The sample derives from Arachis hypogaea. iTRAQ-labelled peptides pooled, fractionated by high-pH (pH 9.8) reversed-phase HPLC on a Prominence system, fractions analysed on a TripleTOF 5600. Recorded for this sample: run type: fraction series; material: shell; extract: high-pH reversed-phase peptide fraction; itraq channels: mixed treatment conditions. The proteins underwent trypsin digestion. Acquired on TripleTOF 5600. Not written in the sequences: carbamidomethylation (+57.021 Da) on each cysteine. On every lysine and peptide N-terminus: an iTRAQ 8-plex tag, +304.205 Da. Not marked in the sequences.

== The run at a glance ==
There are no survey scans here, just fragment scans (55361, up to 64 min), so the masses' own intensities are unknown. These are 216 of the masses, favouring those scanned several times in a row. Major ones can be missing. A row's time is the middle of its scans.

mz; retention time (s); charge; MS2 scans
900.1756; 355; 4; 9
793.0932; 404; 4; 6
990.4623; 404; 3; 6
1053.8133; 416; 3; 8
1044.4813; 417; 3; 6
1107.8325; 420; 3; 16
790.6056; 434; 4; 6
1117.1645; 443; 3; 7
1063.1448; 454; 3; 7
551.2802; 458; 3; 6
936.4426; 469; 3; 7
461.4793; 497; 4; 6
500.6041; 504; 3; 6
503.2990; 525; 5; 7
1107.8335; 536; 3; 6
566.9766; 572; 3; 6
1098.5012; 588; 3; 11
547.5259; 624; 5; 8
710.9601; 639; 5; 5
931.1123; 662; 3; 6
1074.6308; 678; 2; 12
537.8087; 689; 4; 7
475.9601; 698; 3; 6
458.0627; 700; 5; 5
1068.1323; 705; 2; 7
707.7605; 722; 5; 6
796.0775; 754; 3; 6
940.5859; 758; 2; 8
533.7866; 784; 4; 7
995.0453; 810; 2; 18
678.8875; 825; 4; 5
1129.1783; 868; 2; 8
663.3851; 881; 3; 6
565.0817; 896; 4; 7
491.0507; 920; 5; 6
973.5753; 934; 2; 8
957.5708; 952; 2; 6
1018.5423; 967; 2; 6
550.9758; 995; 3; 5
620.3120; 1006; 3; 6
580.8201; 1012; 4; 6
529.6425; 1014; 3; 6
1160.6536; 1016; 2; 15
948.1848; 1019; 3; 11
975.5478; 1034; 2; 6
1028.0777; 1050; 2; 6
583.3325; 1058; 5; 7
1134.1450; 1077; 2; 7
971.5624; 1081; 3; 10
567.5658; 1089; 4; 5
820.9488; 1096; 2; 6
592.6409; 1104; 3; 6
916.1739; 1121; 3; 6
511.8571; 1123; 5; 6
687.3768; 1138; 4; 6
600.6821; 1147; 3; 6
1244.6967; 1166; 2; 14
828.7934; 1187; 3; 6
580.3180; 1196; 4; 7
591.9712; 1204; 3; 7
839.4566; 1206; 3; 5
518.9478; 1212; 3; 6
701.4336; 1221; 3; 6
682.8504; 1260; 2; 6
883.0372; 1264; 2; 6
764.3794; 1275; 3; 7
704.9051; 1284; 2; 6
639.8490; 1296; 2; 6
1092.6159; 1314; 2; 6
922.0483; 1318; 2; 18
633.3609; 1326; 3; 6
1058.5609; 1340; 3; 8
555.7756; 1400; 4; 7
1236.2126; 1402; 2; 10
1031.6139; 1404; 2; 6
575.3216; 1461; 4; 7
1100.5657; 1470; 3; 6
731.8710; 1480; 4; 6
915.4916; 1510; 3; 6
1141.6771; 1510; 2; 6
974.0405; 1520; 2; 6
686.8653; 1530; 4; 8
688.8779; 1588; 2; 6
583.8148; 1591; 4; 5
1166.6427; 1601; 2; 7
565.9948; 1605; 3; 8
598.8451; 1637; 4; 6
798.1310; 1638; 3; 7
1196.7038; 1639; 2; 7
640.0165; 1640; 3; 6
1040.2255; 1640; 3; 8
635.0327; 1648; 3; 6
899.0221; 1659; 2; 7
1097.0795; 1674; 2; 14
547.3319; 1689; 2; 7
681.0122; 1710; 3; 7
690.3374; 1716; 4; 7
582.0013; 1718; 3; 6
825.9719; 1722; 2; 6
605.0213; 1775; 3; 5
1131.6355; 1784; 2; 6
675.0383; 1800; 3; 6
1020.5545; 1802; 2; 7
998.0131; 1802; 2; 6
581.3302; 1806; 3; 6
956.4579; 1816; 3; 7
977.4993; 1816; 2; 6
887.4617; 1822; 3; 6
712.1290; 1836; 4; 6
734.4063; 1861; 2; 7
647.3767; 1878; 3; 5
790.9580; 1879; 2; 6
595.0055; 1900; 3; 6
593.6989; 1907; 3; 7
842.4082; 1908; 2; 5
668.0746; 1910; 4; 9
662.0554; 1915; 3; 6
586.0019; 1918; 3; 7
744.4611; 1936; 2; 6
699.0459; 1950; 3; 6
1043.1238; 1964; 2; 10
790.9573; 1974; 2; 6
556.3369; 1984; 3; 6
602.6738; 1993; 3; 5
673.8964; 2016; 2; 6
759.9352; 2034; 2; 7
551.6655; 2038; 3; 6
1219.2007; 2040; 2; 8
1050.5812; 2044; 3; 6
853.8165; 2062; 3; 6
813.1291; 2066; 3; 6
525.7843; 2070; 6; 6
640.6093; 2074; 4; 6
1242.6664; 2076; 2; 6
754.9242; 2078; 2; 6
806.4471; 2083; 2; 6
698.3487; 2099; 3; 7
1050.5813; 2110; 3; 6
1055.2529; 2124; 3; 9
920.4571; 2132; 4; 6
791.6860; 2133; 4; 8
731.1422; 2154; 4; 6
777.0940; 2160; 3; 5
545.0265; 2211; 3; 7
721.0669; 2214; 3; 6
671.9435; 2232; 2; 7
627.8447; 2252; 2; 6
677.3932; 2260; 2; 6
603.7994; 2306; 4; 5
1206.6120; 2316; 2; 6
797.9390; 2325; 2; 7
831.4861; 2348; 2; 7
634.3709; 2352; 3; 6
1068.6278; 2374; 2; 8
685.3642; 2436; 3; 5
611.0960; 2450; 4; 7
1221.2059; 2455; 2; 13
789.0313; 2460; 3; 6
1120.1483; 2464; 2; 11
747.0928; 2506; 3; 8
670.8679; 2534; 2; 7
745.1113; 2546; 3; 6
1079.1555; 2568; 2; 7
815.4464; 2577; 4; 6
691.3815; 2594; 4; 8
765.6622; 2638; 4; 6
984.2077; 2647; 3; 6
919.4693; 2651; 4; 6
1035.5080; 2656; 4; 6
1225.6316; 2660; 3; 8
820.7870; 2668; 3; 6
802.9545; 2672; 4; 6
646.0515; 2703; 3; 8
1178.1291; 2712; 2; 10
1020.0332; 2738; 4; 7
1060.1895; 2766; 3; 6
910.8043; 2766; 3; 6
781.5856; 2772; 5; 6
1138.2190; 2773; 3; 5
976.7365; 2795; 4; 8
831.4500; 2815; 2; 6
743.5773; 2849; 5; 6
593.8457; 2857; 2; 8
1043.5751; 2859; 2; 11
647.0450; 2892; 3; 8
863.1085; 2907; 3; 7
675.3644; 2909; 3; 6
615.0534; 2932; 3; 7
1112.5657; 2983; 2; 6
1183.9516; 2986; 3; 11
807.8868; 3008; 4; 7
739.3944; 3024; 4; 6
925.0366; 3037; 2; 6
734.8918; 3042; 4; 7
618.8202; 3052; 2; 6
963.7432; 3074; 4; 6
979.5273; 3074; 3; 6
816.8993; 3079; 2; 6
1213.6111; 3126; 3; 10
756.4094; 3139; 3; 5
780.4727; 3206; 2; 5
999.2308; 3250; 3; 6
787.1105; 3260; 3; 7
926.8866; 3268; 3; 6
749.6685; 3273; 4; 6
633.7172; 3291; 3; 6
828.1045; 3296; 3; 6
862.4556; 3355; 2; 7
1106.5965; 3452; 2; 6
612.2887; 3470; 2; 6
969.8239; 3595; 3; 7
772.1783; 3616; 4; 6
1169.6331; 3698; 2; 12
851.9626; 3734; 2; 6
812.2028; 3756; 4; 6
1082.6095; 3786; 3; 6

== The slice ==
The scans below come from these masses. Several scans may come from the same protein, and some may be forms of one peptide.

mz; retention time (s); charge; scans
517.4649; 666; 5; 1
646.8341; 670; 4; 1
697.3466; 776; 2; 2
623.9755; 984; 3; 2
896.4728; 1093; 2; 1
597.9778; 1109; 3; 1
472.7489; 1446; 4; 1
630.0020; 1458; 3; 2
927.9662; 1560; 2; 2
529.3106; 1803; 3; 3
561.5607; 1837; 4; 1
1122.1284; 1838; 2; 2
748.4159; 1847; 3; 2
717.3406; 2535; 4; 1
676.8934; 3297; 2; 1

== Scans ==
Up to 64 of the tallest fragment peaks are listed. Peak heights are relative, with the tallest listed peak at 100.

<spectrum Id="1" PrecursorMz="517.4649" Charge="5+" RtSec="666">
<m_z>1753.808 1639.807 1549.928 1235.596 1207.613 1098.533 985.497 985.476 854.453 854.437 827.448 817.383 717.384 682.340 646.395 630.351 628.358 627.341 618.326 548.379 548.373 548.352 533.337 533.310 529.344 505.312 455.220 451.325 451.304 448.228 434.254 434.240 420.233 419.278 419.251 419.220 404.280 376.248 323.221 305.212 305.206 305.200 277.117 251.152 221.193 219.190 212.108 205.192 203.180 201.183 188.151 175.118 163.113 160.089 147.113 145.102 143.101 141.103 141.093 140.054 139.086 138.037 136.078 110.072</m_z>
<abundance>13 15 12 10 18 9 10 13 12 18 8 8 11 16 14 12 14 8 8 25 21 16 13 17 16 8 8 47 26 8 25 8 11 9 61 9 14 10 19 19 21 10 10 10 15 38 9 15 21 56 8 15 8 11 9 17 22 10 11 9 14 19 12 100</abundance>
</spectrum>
Marked peaks:
451.325	y1
548.373	y2
419.251	b1
630.351	b3
717.384	b4
854.437	b5
985.476	b6
618.326	b8^2
682.340	b9^2
1639.807	b11
1753.808	b12
110.072	imm. H
305.212	whole tag
Putative peptide: NPNSHMLHQFENPANPK (very strong, 99%)
From: Cysteine synthase (Ahy_B09g096744, A0A444XM16)

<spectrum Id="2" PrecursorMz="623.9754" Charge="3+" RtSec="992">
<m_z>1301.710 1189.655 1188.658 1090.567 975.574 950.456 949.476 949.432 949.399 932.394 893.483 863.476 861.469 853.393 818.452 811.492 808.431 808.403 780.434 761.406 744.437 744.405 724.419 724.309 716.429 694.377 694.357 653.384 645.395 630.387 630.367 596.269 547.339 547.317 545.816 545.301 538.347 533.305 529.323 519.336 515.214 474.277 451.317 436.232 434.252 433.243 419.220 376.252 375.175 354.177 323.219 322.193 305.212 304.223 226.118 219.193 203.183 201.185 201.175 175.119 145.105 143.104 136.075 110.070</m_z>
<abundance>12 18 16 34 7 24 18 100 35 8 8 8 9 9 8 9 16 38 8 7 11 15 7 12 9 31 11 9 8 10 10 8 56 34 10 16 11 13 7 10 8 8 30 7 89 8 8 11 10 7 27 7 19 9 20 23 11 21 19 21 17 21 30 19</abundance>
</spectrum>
Marked peaks:
175.119	y1
322.193	y2
436.232	y3
596.269	y4
724.309	y5
949.432	y7
434.252	b1
547.339	b2
694.377	b3
808.431	b4
932.394	y7-NH3
529.323	b2-H2O
519.336	a2
354.177	int PQQ
305.212	whole tag
Putative peptide: ELM(ox)NLPQQCNFR (very strong, 99%)
From: Conglutin (Q647G9)

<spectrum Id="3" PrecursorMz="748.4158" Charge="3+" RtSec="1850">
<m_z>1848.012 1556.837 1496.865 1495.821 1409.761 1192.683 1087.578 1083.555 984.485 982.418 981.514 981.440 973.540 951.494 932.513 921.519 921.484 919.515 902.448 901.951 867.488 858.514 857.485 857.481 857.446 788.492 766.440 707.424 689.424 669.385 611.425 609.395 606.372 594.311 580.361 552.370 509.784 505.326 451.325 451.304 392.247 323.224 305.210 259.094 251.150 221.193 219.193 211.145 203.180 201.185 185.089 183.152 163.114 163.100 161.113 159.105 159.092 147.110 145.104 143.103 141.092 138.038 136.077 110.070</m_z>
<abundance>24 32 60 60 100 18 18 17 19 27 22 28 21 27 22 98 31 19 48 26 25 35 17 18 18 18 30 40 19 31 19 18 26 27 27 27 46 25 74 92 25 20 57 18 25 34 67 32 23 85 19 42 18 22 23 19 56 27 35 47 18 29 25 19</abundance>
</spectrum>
Marked peaks:
580.361	y2
766.440	y3
867.488	y4
392.247	b1
505.326	b2
606.372	b3
707.424	b4
921.519	b6
159.092	imm. W
305.210	whole tag
Putative peptide: SITTVDPLASSTWEK (very strong, 99%)
From: Protein ROOT HAIR DEFECTIVE 3 homolog (Ahy_B09g095199, A0A444XDZ6)

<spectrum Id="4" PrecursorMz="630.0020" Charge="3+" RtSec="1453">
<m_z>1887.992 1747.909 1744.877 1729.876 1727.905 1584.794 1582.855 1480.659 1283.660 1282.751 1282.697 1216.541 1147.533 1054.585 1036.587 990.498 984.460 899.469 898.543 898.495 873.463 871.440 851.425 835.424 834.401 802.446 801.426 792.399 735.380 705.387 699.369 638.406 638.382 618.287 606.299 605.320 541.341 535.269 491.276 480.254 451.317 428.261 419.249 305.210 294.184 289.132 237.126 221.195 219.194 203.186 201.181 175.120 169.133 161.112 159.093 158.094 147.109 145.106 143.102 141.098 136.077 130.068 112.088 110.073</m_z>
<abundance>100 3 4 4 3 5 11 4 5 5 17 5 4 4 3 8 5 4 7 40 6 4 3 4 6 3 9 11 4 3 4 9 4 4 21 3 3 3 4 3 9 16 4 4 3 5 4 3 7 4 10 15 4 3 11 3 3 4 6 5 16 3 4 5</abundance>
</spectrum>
Marked peaks:
175.120	y1
419.249	y3
605.320	y4
898.495	y7
1054.585	y8
1282.697	y10
699.369	y11^2
491.276	b2
606.299	b3
834.401	b5
990.498	b6
735.380	b10^2
1582.855	b11
158.094	y1-NH3
289.132	y2-NH3
1887.992	precursor
480.254	int ERPP
112.088	imm. R-NH3
159.093	imm. W
305.210	whole tag
Putative peptide: GEDVERPPVWLMR (very strong, 99%)
From: Uroporphyrinogen decarboxylase (Ahy_B07g088154, A0A444YDT6)

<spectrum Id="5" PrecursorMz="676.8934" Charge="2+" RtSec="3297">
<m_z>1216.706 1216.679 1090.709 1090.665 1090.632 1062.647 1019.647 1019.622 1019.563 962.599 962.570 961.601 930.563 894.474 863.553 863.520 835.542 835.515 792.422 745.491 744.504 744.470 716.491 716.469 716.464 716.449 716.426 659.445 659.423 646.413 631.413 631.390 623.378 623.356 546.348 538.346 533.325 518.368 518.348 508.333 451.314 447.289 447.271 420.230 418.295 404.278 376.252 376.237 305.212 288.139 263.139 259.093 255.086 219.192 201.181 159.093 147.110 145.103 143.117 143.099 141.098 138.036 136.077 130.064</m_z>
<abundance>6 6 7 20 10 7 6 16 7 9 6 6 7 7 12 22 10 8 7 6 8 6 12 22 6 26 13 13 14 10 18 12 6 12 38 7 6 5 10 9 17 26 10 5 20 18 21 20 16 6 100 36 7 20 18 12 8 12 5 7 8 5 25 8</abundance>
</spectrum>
Marked peaks:
263.139	y2
376.252	b1
447.289	b2
546.348	b3
659.445	b4
716.464	b5
863.520	b6
962.599	b7
1019.622	b8
1090.665	b9
518.368	a3
835.542	a6
305.212	whole tag
Putative peptide: AAVLGFVGAPF (very strong, 99%)
From: Uroporphyrinogen decarboxylase (Ahy_B07g088154, A0A444YDT6)

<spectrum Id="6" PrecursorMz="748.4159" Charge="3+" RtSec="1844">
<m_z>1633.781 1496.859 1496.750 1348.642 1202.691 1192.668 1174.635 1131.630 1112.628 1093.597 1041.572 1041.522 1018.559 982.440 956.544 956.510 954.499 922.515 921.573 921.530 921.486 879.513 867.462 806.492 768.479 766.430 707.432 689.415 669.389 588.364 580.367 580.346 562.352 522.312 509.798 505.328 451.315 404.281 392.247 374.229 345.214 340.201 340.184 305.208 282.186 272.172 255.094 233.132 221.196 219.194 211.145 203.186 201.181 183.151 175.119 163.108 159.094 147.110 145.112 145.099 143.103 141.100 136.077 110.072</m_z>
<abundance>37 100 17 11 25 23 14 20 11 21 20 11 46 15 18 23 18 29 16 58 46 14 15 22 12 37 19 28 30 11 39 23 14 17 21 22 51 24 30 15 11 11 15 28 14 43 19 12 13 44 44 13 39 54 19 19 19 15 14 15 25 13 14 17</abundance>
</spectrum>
The same precursor as scan 3 and at about the same time. Recurring here: that scan's b1, b2, b4, b6, y2 and y3.
Marked peaks:
451.315	y1
580.367	y2
766.430	y3
1041.572	y6
392.247	b1
505.328	b2
707.432	b4
806.492	b5
921.530	b6
1018.559	b7
1202.691	b9
562.352	y2-H2O
588.364	b3-H2O
689.415	b4-H2O
159.094	imm. W
Putative peptide: SITTVDPLASSTWEK (very strong, 99%)
From: Protein ROOT HAIR DEFECTIVE 3 homolog (Ahy_B09g095199, A0A444XDZ6)

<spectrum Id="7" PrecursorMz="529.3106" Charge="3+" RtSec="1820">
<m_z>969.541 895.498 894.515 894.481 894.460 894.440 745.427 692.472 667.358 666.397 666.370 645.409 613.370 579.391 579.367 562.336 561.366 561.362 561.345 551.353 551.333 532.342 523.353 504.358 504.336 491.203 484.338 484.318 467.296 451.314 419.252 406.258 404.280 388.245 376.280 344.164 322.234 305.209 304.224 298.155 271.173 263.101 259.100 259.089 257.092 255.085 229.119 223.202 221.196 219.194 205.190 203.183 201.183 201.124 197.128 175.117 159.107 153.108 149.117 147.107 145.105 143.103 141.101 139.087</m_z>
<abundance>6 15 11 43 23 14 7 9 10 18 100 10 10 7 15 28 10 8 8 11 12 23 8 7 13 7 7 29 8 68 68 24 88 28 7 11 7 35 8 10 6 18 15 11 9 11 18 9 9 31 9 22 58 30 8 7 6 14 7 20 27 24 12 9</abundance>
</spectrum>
Marked peaks:
175.117	y1
484.318	y4
613.370	y5
969.541	y8
406.258	b1
745.427	b4
271.173	y2-NH3
467.296	y4-NH3
305.209	whole tag
Putative peptide: TPLENLEPVLR as its M+1 isotope (moderate, 75%); TPLEN(deam)LEPVLR (very weak, 5%)
The extra dalton could be deamidation or an isotope peak.
From: Protein ROOT HAIR DEFECTIVE 3 homolog (Ahy_B09g095199, A0A444XDZ6), if the peptide is right

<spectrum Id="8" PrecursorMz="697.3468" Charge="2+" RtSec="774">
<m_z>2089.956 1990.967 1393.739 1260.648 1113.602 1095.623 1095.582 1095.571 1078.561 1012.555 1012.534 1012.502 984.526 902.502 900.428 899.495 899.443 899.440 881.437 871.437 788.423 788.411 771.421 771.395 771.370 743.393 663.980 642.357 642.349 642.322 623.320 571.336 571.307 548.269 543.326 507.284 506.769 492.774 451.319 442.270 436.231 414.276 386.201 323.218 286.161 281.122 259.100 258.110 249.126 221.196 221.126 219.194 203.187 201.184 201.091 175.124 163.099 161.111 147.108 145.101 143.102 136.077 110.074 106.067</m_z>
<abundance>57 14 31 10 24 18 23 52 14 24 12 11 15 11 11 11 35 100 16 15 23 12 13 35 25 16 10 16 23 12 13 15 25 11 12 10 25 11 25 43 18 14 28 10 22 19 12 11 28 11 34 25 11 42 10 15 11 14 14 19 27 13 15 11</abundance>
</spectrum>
Marked peaks:
442.270	b1
571.307	b2
642.349	b3
771.395	b4
386.201	b4^2
899.443	b5
1012.534	b6
506.769	b6^2
1260.648	b8
881.437	b5-H2O
1095.571	b7-H2O
414.276	a1
543.326	a2
743.393	a4
110.074	imm. H
Putative peptide: HEAEQLTFD (very strong, 99%)
From: Cysteine synthase (Ahy_B09g096744, A0A444XM16)

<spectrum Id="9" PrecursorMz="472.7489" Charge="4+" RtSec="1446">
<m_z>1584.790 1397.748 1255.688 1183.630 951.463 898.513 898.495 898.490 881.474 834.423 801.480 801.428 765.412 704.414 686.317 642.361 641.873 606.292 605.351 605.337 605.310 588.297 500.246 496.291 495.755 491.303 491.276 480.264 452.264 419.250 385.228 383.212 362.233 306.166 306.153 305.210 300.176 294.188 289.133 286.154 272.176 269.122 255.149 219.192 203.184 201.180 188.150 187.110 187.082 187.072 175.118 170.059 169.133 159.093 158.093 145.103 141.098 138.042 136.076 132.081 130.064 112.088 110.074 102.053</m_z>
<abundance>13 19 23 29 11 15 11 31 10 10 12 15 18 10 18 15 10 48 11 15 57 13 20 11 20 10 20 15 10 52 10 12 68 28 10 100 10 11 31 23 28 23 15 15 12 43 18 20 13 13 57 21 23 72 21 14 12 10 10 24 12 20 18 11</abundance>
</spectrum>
Same neutral mass as scan 4, in a different charge state and at about the same time. The peaks in common include scan 4's b2, b3, y1, y3 and y7.
Marked peaks:
175.118	y1
419.250	y3
898.495	y7
1183.630	y9
1397.748	y11
362.233	b1
491.276	b2
606.292	b3
834.423	b5
495.755	b6^2
642.361	b9^2
158.093	y1-NH3
289.133	y2-NH3
881.474	y7-NH3
588.297	b3-H2O
496.291	int PVWL
500.246	int DVER
102.053	imm. E
112.088	imm. R-NH3
159.093	imm. W
305.210	whole tag
Putative peptide: GEDVERPPVWLMR (very strong, 99%)
From: Uroporphyrinogen decarboxylase (Ahy_B07g088154, A0A444YDT6)

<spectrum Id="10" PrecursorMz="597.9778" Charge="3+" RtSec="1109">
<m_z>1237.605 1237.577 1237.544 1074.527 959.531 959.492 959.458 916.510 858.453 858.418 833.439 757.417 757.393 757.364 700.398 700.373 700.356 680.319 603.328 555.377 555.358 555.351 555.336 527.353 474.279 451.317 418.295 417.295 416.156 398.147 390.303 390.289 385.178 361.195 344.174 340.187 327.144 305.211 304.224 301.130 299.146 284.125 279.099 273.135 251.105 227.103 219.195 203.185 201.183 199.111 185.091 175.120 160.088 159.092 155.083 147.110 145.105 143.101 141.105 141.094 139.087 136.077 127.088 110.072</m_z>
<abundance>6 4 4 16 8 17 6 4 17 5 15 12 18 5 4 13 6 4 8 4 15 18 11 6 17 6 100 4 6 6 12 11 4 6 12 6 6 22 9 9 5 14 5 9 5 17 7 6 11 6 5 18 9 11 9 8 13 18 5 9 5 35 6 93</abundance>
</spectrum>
Marked peaks:
175.120	y1
361.195	y2
474.279	y3
603.328	y4
700.373	y5
757.393	y6
858.453	y7
959.492	y8
1074.527	y9
1237.577	y10
418.295	b1
555.358	b2
833.439	b4
344.174	y2-NH3
700.398	b3-H2O
390.303	a1
527.353	a2
155.083	int GP
227.103	int PE
273.135	int HY-CO
284.125	int GPE
301.130	int HY
340.187	int PEI
416.156	int HYD
110.072	imm. H
136.077	imm. Y
159.092	imm. W
305.211	whole tag
Putative peptide: IHYDTTGPEIWR (very strong, 99%)
From: Cysteine synthase (Ahy_B09g096744, A0A444XM16)

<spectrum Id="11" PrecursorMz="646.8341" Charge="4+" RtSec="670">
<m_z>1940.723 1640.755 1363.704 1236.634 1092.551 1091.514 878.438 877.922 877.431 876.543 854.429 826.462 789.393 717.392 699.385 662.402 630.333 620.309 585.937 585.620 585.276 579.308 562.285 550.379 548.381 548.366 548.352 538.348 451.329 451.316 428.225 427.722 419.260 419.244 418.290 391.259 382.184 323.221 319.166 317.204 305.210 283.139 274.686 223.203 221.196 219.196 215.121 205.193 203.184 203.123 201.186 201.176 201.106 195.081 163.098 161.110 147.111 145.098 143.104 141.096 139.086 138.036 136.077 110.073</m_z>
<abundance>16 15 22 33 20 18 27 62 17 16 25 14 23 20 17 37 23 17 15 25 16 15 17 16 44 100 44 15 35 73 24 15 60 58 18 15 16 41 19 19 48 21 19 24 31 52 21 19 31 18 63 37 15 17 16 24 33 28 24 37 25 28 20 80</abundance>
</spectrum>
Marked peaks:
451.316	y1
548.366	y2
274.686	y2^2
662.402	y3
419.260	b1
717.392	b4
854.429	b5
427.722	b5^2
1363.704	b9
877.922	b12^2
585.620	b12^3
699.385	b4-H2O
391.259	a1
283.139	int PAN
110.073	imm. H
305.210	whole tag
Putative peptide: NPNSHMLHQFEN(deam)PANPK (weak, 45%); NPNSHMLHQFENPANPK as its M+1 isotope (very weak, 20%); NPNSHMLHQ(deam)FENPANPK (very weak, 15%)
The extra dalton could be deamidation or an isotope peak.
From: Cysteine synthase (Ahy_B09g096744, A0A444XM16)

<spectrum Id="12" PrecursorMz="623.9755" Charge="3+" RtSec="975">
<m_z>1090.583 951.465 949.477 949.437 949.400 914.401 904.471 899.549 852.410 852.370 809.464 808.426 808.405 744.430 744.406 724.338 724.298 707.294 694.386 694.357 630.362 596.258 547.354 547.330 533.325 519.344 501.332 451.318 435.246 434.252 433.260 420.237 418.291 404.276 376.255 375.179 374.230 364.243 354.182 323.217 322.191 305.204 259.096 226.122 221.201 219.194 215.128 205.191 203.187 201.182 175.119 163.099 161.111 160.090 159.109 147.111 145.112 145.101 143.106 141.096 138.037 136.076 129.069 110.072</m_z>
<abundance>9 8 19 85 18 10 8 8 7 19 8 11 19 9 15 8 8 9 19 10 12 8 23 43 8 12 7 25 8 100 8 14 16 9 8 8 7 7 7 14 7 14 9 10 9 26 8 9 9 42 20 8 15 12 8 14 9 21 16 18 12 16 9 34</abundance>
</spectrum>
Same precursor as scan 2 and at about the same time. The peaks in common include that scan's b1, b2, b3, b4, y1, y2, y4 and y7.
Marked peaks:
175.119	y1
322.191	y2
596.258	y4
852.370	y6
949.437	y7
434.252	b1
547.330	b2
694.386	b3
808.426	b4
707.294	y5-NH3
904.471	b5-NH3
519.344	a2
Putative peptide: ELM(ox)NLPQQCNFR (very strong, 99%)
From: Conglutin (Q647G9)

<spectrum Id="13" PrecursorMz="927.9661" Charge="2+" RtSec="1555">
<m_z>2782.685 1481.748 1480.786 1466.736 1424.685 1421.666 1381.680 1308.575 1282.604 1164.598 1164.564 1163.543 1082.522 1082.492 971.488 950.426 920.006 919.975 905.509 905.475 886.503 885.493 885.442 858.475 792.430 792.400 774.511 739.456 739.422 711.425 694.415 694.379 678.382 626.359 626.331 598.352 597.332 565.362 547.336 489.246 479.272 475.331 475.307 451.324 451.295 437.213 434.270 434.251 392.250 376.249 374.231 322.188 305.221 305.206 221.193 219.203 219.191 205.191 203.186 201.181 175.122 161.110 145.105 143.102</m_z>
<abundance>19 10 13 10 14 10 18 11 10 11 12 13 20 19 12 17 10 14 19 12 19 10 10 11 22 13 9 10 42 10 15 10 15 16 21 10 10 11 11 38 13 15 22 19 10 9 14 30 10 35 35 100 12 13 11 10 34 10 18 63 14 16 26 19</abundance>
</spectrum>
Compared with scan 2, this peptide measures about 14.99 Da lighter. Shared peaks include that scan's b1, b2, y1 and y2.
Marked peaks:
175.122	y1
322.188	y2
437.213	y3
950.426	y7
1308.575	y10
1421.666	y11
434.251	b1
547.336	b2
678.382	b3
792.430	b4
905.509	b5
Putative peptide: ELMNLPQQCN(deam)FR (very strong, 98%)
From: Conglutin (Q647G9)

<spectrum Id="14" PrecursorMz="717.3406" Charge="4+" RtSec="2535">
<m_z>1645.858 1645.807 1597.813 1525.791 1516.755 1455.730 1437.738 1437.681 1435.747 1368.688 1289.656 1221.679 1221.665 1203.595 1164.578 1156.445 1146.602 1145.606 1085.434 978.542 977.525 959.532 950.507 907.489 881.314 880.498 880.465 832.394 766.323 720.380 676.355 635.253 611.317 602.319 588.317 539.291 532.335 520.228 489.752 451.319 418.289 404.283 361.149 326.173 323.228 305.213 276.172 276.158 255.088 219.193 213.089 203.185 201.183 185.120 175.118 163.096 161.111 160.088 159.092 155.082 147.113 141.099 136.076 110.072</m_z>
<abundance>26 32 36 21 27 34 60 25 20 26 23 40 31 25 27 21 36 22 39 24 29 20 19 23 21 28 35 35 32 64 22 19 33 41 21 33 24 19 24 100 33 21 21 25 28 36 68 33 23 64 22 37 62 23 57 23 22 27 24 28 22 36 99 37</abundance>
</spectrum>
Marked peaks:
175.118	y1
276.172	y2
520.228	y4
635.253	y5
881.314	y7
1085.434	y9
1156.445	y10
907.489	b5
489.752	b6^2
539.291	b7^2
611.317	b9^2
1368.688	b10
1455.730	b11
1597.813	b13
1146.602	b8-H2O
1203.595	b9-H2O
602.319	b9-H2O^2
676.355	b10-NH3^2
1437.738	b11-H2O
305.213	whole tag
Putative peptide: RETESAVSGFSAALAGFDMDEDTR (very strong, 99%)
From: Protein ROOT HAIR DEFECTIVE 3 homolog (Ahy_B09g095199, A0A444XDZ6)

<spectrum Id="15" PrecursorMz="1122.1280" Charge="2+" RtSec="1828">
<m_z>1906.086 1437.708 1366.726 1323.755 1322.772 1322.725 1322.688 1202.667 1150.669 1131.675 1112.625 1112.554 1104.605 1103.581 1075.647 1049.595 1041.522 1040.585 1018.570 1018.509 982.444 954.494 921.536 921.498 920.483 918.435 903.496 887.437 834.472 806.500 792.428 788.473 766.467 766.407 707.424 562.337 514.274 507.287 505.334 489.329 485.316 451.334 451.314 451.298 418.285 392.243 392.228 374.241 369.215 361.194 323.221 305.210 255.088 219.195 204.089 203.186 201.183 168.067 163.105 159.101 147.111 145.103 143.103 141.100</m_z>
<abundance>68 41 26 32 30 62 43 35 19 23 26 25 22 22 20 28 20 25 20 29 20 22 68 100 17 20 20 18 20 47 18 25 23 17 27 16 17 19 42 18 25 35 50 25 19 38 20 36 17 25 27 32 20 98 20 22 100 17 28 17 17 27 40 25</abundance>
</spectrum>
Same neutral mass as scan 6, at another charge and at about the same time. Recurring here: that scan's b1, b2, b4, b5, b6, b7 and y1.
Marked peaks:
451.314	y1
1322.725	y9
392.243	b1
505.334	b2
707.424	b4
806.500	b5
921.536	b6
1018.570	b7
1131.675	b8
788.473	b5-H2O
903.496	b6-H2O
369.215	int PLAS
Putative peptide: SITTVDPLASSTWEK (very strong, 99%)
From: Protein ROOT HAIR DEFECTIVE 3 homolog (Ahy_B09g095199, A0A444XDZ6)

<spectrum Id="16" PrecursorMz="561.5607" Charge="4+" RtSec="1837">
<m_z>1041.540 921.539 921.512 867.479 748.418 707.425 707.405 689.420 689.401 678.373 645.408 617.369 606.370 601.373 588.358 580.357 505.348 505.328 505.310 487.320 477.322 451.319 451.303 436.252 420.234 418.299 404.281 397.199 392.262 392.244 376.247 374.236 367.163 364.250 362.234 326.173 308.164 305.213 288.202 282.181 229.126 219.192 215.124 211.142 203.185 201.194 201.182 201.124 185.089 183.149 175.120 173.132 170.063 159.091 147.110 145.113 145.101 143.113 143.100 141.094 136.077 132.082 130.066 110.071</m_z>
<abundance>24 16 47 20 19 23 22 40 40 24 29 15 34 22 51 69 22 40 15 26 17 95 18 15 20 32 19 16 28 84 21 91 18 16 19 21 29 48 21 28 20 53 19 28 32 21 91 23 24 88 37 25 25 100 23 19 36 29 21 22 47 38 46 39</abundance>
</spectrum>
Same neutral mass as scan 3, at another charge and at about the same time. Shared peaks include scan 3's b1, b2, b3, b4, b6, y2 and y4.
Marked peaks:
451.319	y1
580.357	y2
867.479	y4
1041.540	y6
392.244	b1
505.328	b2
606.370	b3
707.425	b4
921.512	b6
748.418	y3-H2O
487.320	b2-H2O
588.358	b3-H2O
689.420	b4-H2O
364.250	a1
477.322	a2
282.181	int PLA
159.091	imm. W
305.213	whole tag
Putative peptide: SITTVDPLASSTWEK (very strong, 99%)
From: Protein ROOT HAIR DEFECTIVE 3 homolog (Ahy_B09g095199, A0A444XDZ6)

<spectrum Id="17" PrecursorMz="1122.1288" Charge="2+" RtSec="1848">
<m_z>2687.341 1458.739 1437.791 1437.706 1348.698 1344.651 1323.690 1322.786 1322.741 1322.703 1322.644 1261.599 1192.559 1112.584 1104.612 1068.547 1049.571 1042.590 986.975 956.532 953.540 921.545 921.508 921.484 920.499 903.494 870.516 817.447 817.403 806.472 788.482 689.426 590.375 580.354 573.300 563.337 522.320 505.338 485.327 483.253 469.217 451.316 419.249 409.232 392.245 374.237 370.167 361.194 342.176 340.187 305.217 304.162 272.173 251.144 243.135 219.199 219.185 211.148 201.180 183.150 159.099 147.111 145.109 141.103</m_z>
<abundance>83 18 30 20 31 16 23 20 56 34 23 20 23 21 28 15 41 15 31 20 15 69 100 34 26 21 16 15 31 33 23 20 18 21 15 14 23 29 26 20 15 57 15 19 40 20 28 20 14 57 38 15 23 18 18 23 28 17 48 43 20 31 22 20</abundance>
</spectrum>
The same precursor as scan 15 and at about the same time. Shared peaks include scan 15's b1, b2, y1 and y9.
Marked peaks:
451.316	y1
580.354	y2
1112.584	y7
1322.741	y9
392.245	b1
505.338	b2
921.508	b6
563.337	y2-NH3
689.426	b4-H2O
788.482	b5-H2O
903.494	b6-H2O
Putative peptide: SITTVDPLASSTWEK (strong, 90%)
From: Protein ROOT HAIR DEFECTIVE 3 homolog (Ahy_B09g095199, A0A444XDZ6)

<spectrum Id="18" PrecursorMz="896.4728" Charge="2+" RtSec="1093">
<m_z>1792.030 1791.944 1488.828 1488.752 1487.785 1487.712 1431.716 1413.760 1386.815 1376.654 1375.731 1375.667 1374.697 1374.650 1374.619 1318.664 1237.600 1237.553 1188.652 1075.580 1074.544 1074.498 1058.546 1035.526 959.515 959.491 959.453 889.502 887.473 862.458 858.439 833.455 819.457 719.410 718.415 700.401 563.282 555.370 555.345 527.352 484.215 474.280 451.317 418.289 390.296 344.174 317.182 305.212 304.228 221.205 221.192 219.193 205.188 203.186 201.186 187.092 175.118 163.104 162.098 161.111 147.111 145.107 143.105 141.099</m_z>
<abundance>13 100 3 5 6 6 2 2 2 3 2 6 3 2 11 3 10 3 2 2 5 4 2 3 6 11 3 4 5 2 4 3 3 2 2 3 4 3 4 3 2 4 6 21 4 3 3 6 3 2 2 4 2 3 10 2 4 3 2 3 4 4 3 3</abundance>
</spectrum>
The same neutral mass as scan 10, in a different charge state and at about the same time. Shared peaks include scan 10's b1, b2, b4, y1, y3, y7, y8 and y10.
Marked peaks:
175.118	y1
474.280	y3
858.439	y7
959.491	y8
1237.600	y10
1374.650	y11
418.289	b1
555.345	b2
718.415	b3
833.455	b4
1035.526	b6
1318.664	b9
1431.716	b10
344.174	y2-NH3
700.401	b3-H2O
1074.544	b7-H2O
1413.760	b10-H2O
390.296	a1
527.352	a2
887.473	precursor-H2O^2
305.212	whole tag
Putative peptide: IHYDTTGPEIWR (very strong, 99%)
From: Cysteine synthase (Ahy_B09g096744, A0A444XM16)

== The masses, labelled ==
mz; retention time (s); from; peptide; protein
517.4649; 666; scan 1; NPNSHMLHQFENPANPK; Cysteine synthase (A0A444XM16)
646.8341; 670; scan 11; NPNSHMLHQFEN(deam)PANPK (uncertain); Cysteine synthase (A0A444XM16)
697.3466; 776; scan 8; HEAEQLTFD; Cysteine synthase (A0A444XM16)
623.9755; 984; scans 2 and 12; ELM(ox)NLPQQCNFR; Conglutin (Q647G9)
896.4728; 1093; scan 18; IHYDTTGPEIWR; Cysteine synthase (A0A444XM16)
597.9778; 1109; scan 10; IHYDTTGPEIWR; Cysteine synthase (A0A444XM16)
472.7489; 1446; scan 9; GEDVERPPVWLMR; Uroporphyrinogen decarboxylase (A0A444YDT6)
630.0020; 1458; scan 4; GEDVERPPVWLMR; Uroporphyrinogen decarboxylase (A0A444YDT6)
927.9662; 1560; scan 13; ELMNLPQQCN(deam)FR; Conglutin (Q647G9)
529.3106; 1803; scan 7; TPLENLEPVLR as its M+1 isotope (uncertain); Protein ROOT HAIR DEFECTIVE 3 homolog (A0A444XDZ6), if the peptide is right
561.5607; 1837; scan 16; SITTVDPLASSTWEK; Protein ROOT HAIR DEFECTIVE 3 homolog (A0A444XDZ6)
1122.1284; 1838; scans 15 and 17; SITTVDPLASSTWEK; Protein ROOT HAIR DEFECTIVE 3 homolog (A0A444XDZ6)
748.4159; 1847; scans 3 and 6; SITTVDPLASSTWEK; Protein ROOT HAIR DEFECTIVE 3 homolog (A0A444XDZ6)
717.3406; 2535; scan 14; RETESAVSGFSAALAGFDMDEDTR; Protein ROOT HAIR DEFECTIVE 3 homolog (A0A444XDZ6)
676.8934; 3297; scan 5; AAVLGFVGAPF; Uroporphyrinogen decarboxylase (A0A444YDT6)

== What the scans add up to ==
- Scans 1, 8, 10, 11 and 18: 3 peptides of Cysteine synthase (Ahy_B09g096744, A0A444XM16). These scans cover residues 144-172 and 318-326 of its 326 residues.
- Scans 3, 6, 14, 15, 16 and 17: 2 peptides of Protein ROOT HAIR DEFECTIVE 3 homolog (Ahy_B09g095199, A0A444XDZ6). These scans cover residues 492-515 and 621-635 of its 812 residues. Scan 7 may belong here too.
- Scans 4, 5 and 9: 2 peptides of Uroporphyrinogen decarboxylase (Ahy_B07g088154, A0A444YDT6). These scans cover residues 67-79 and 219-229 of its 427 residues.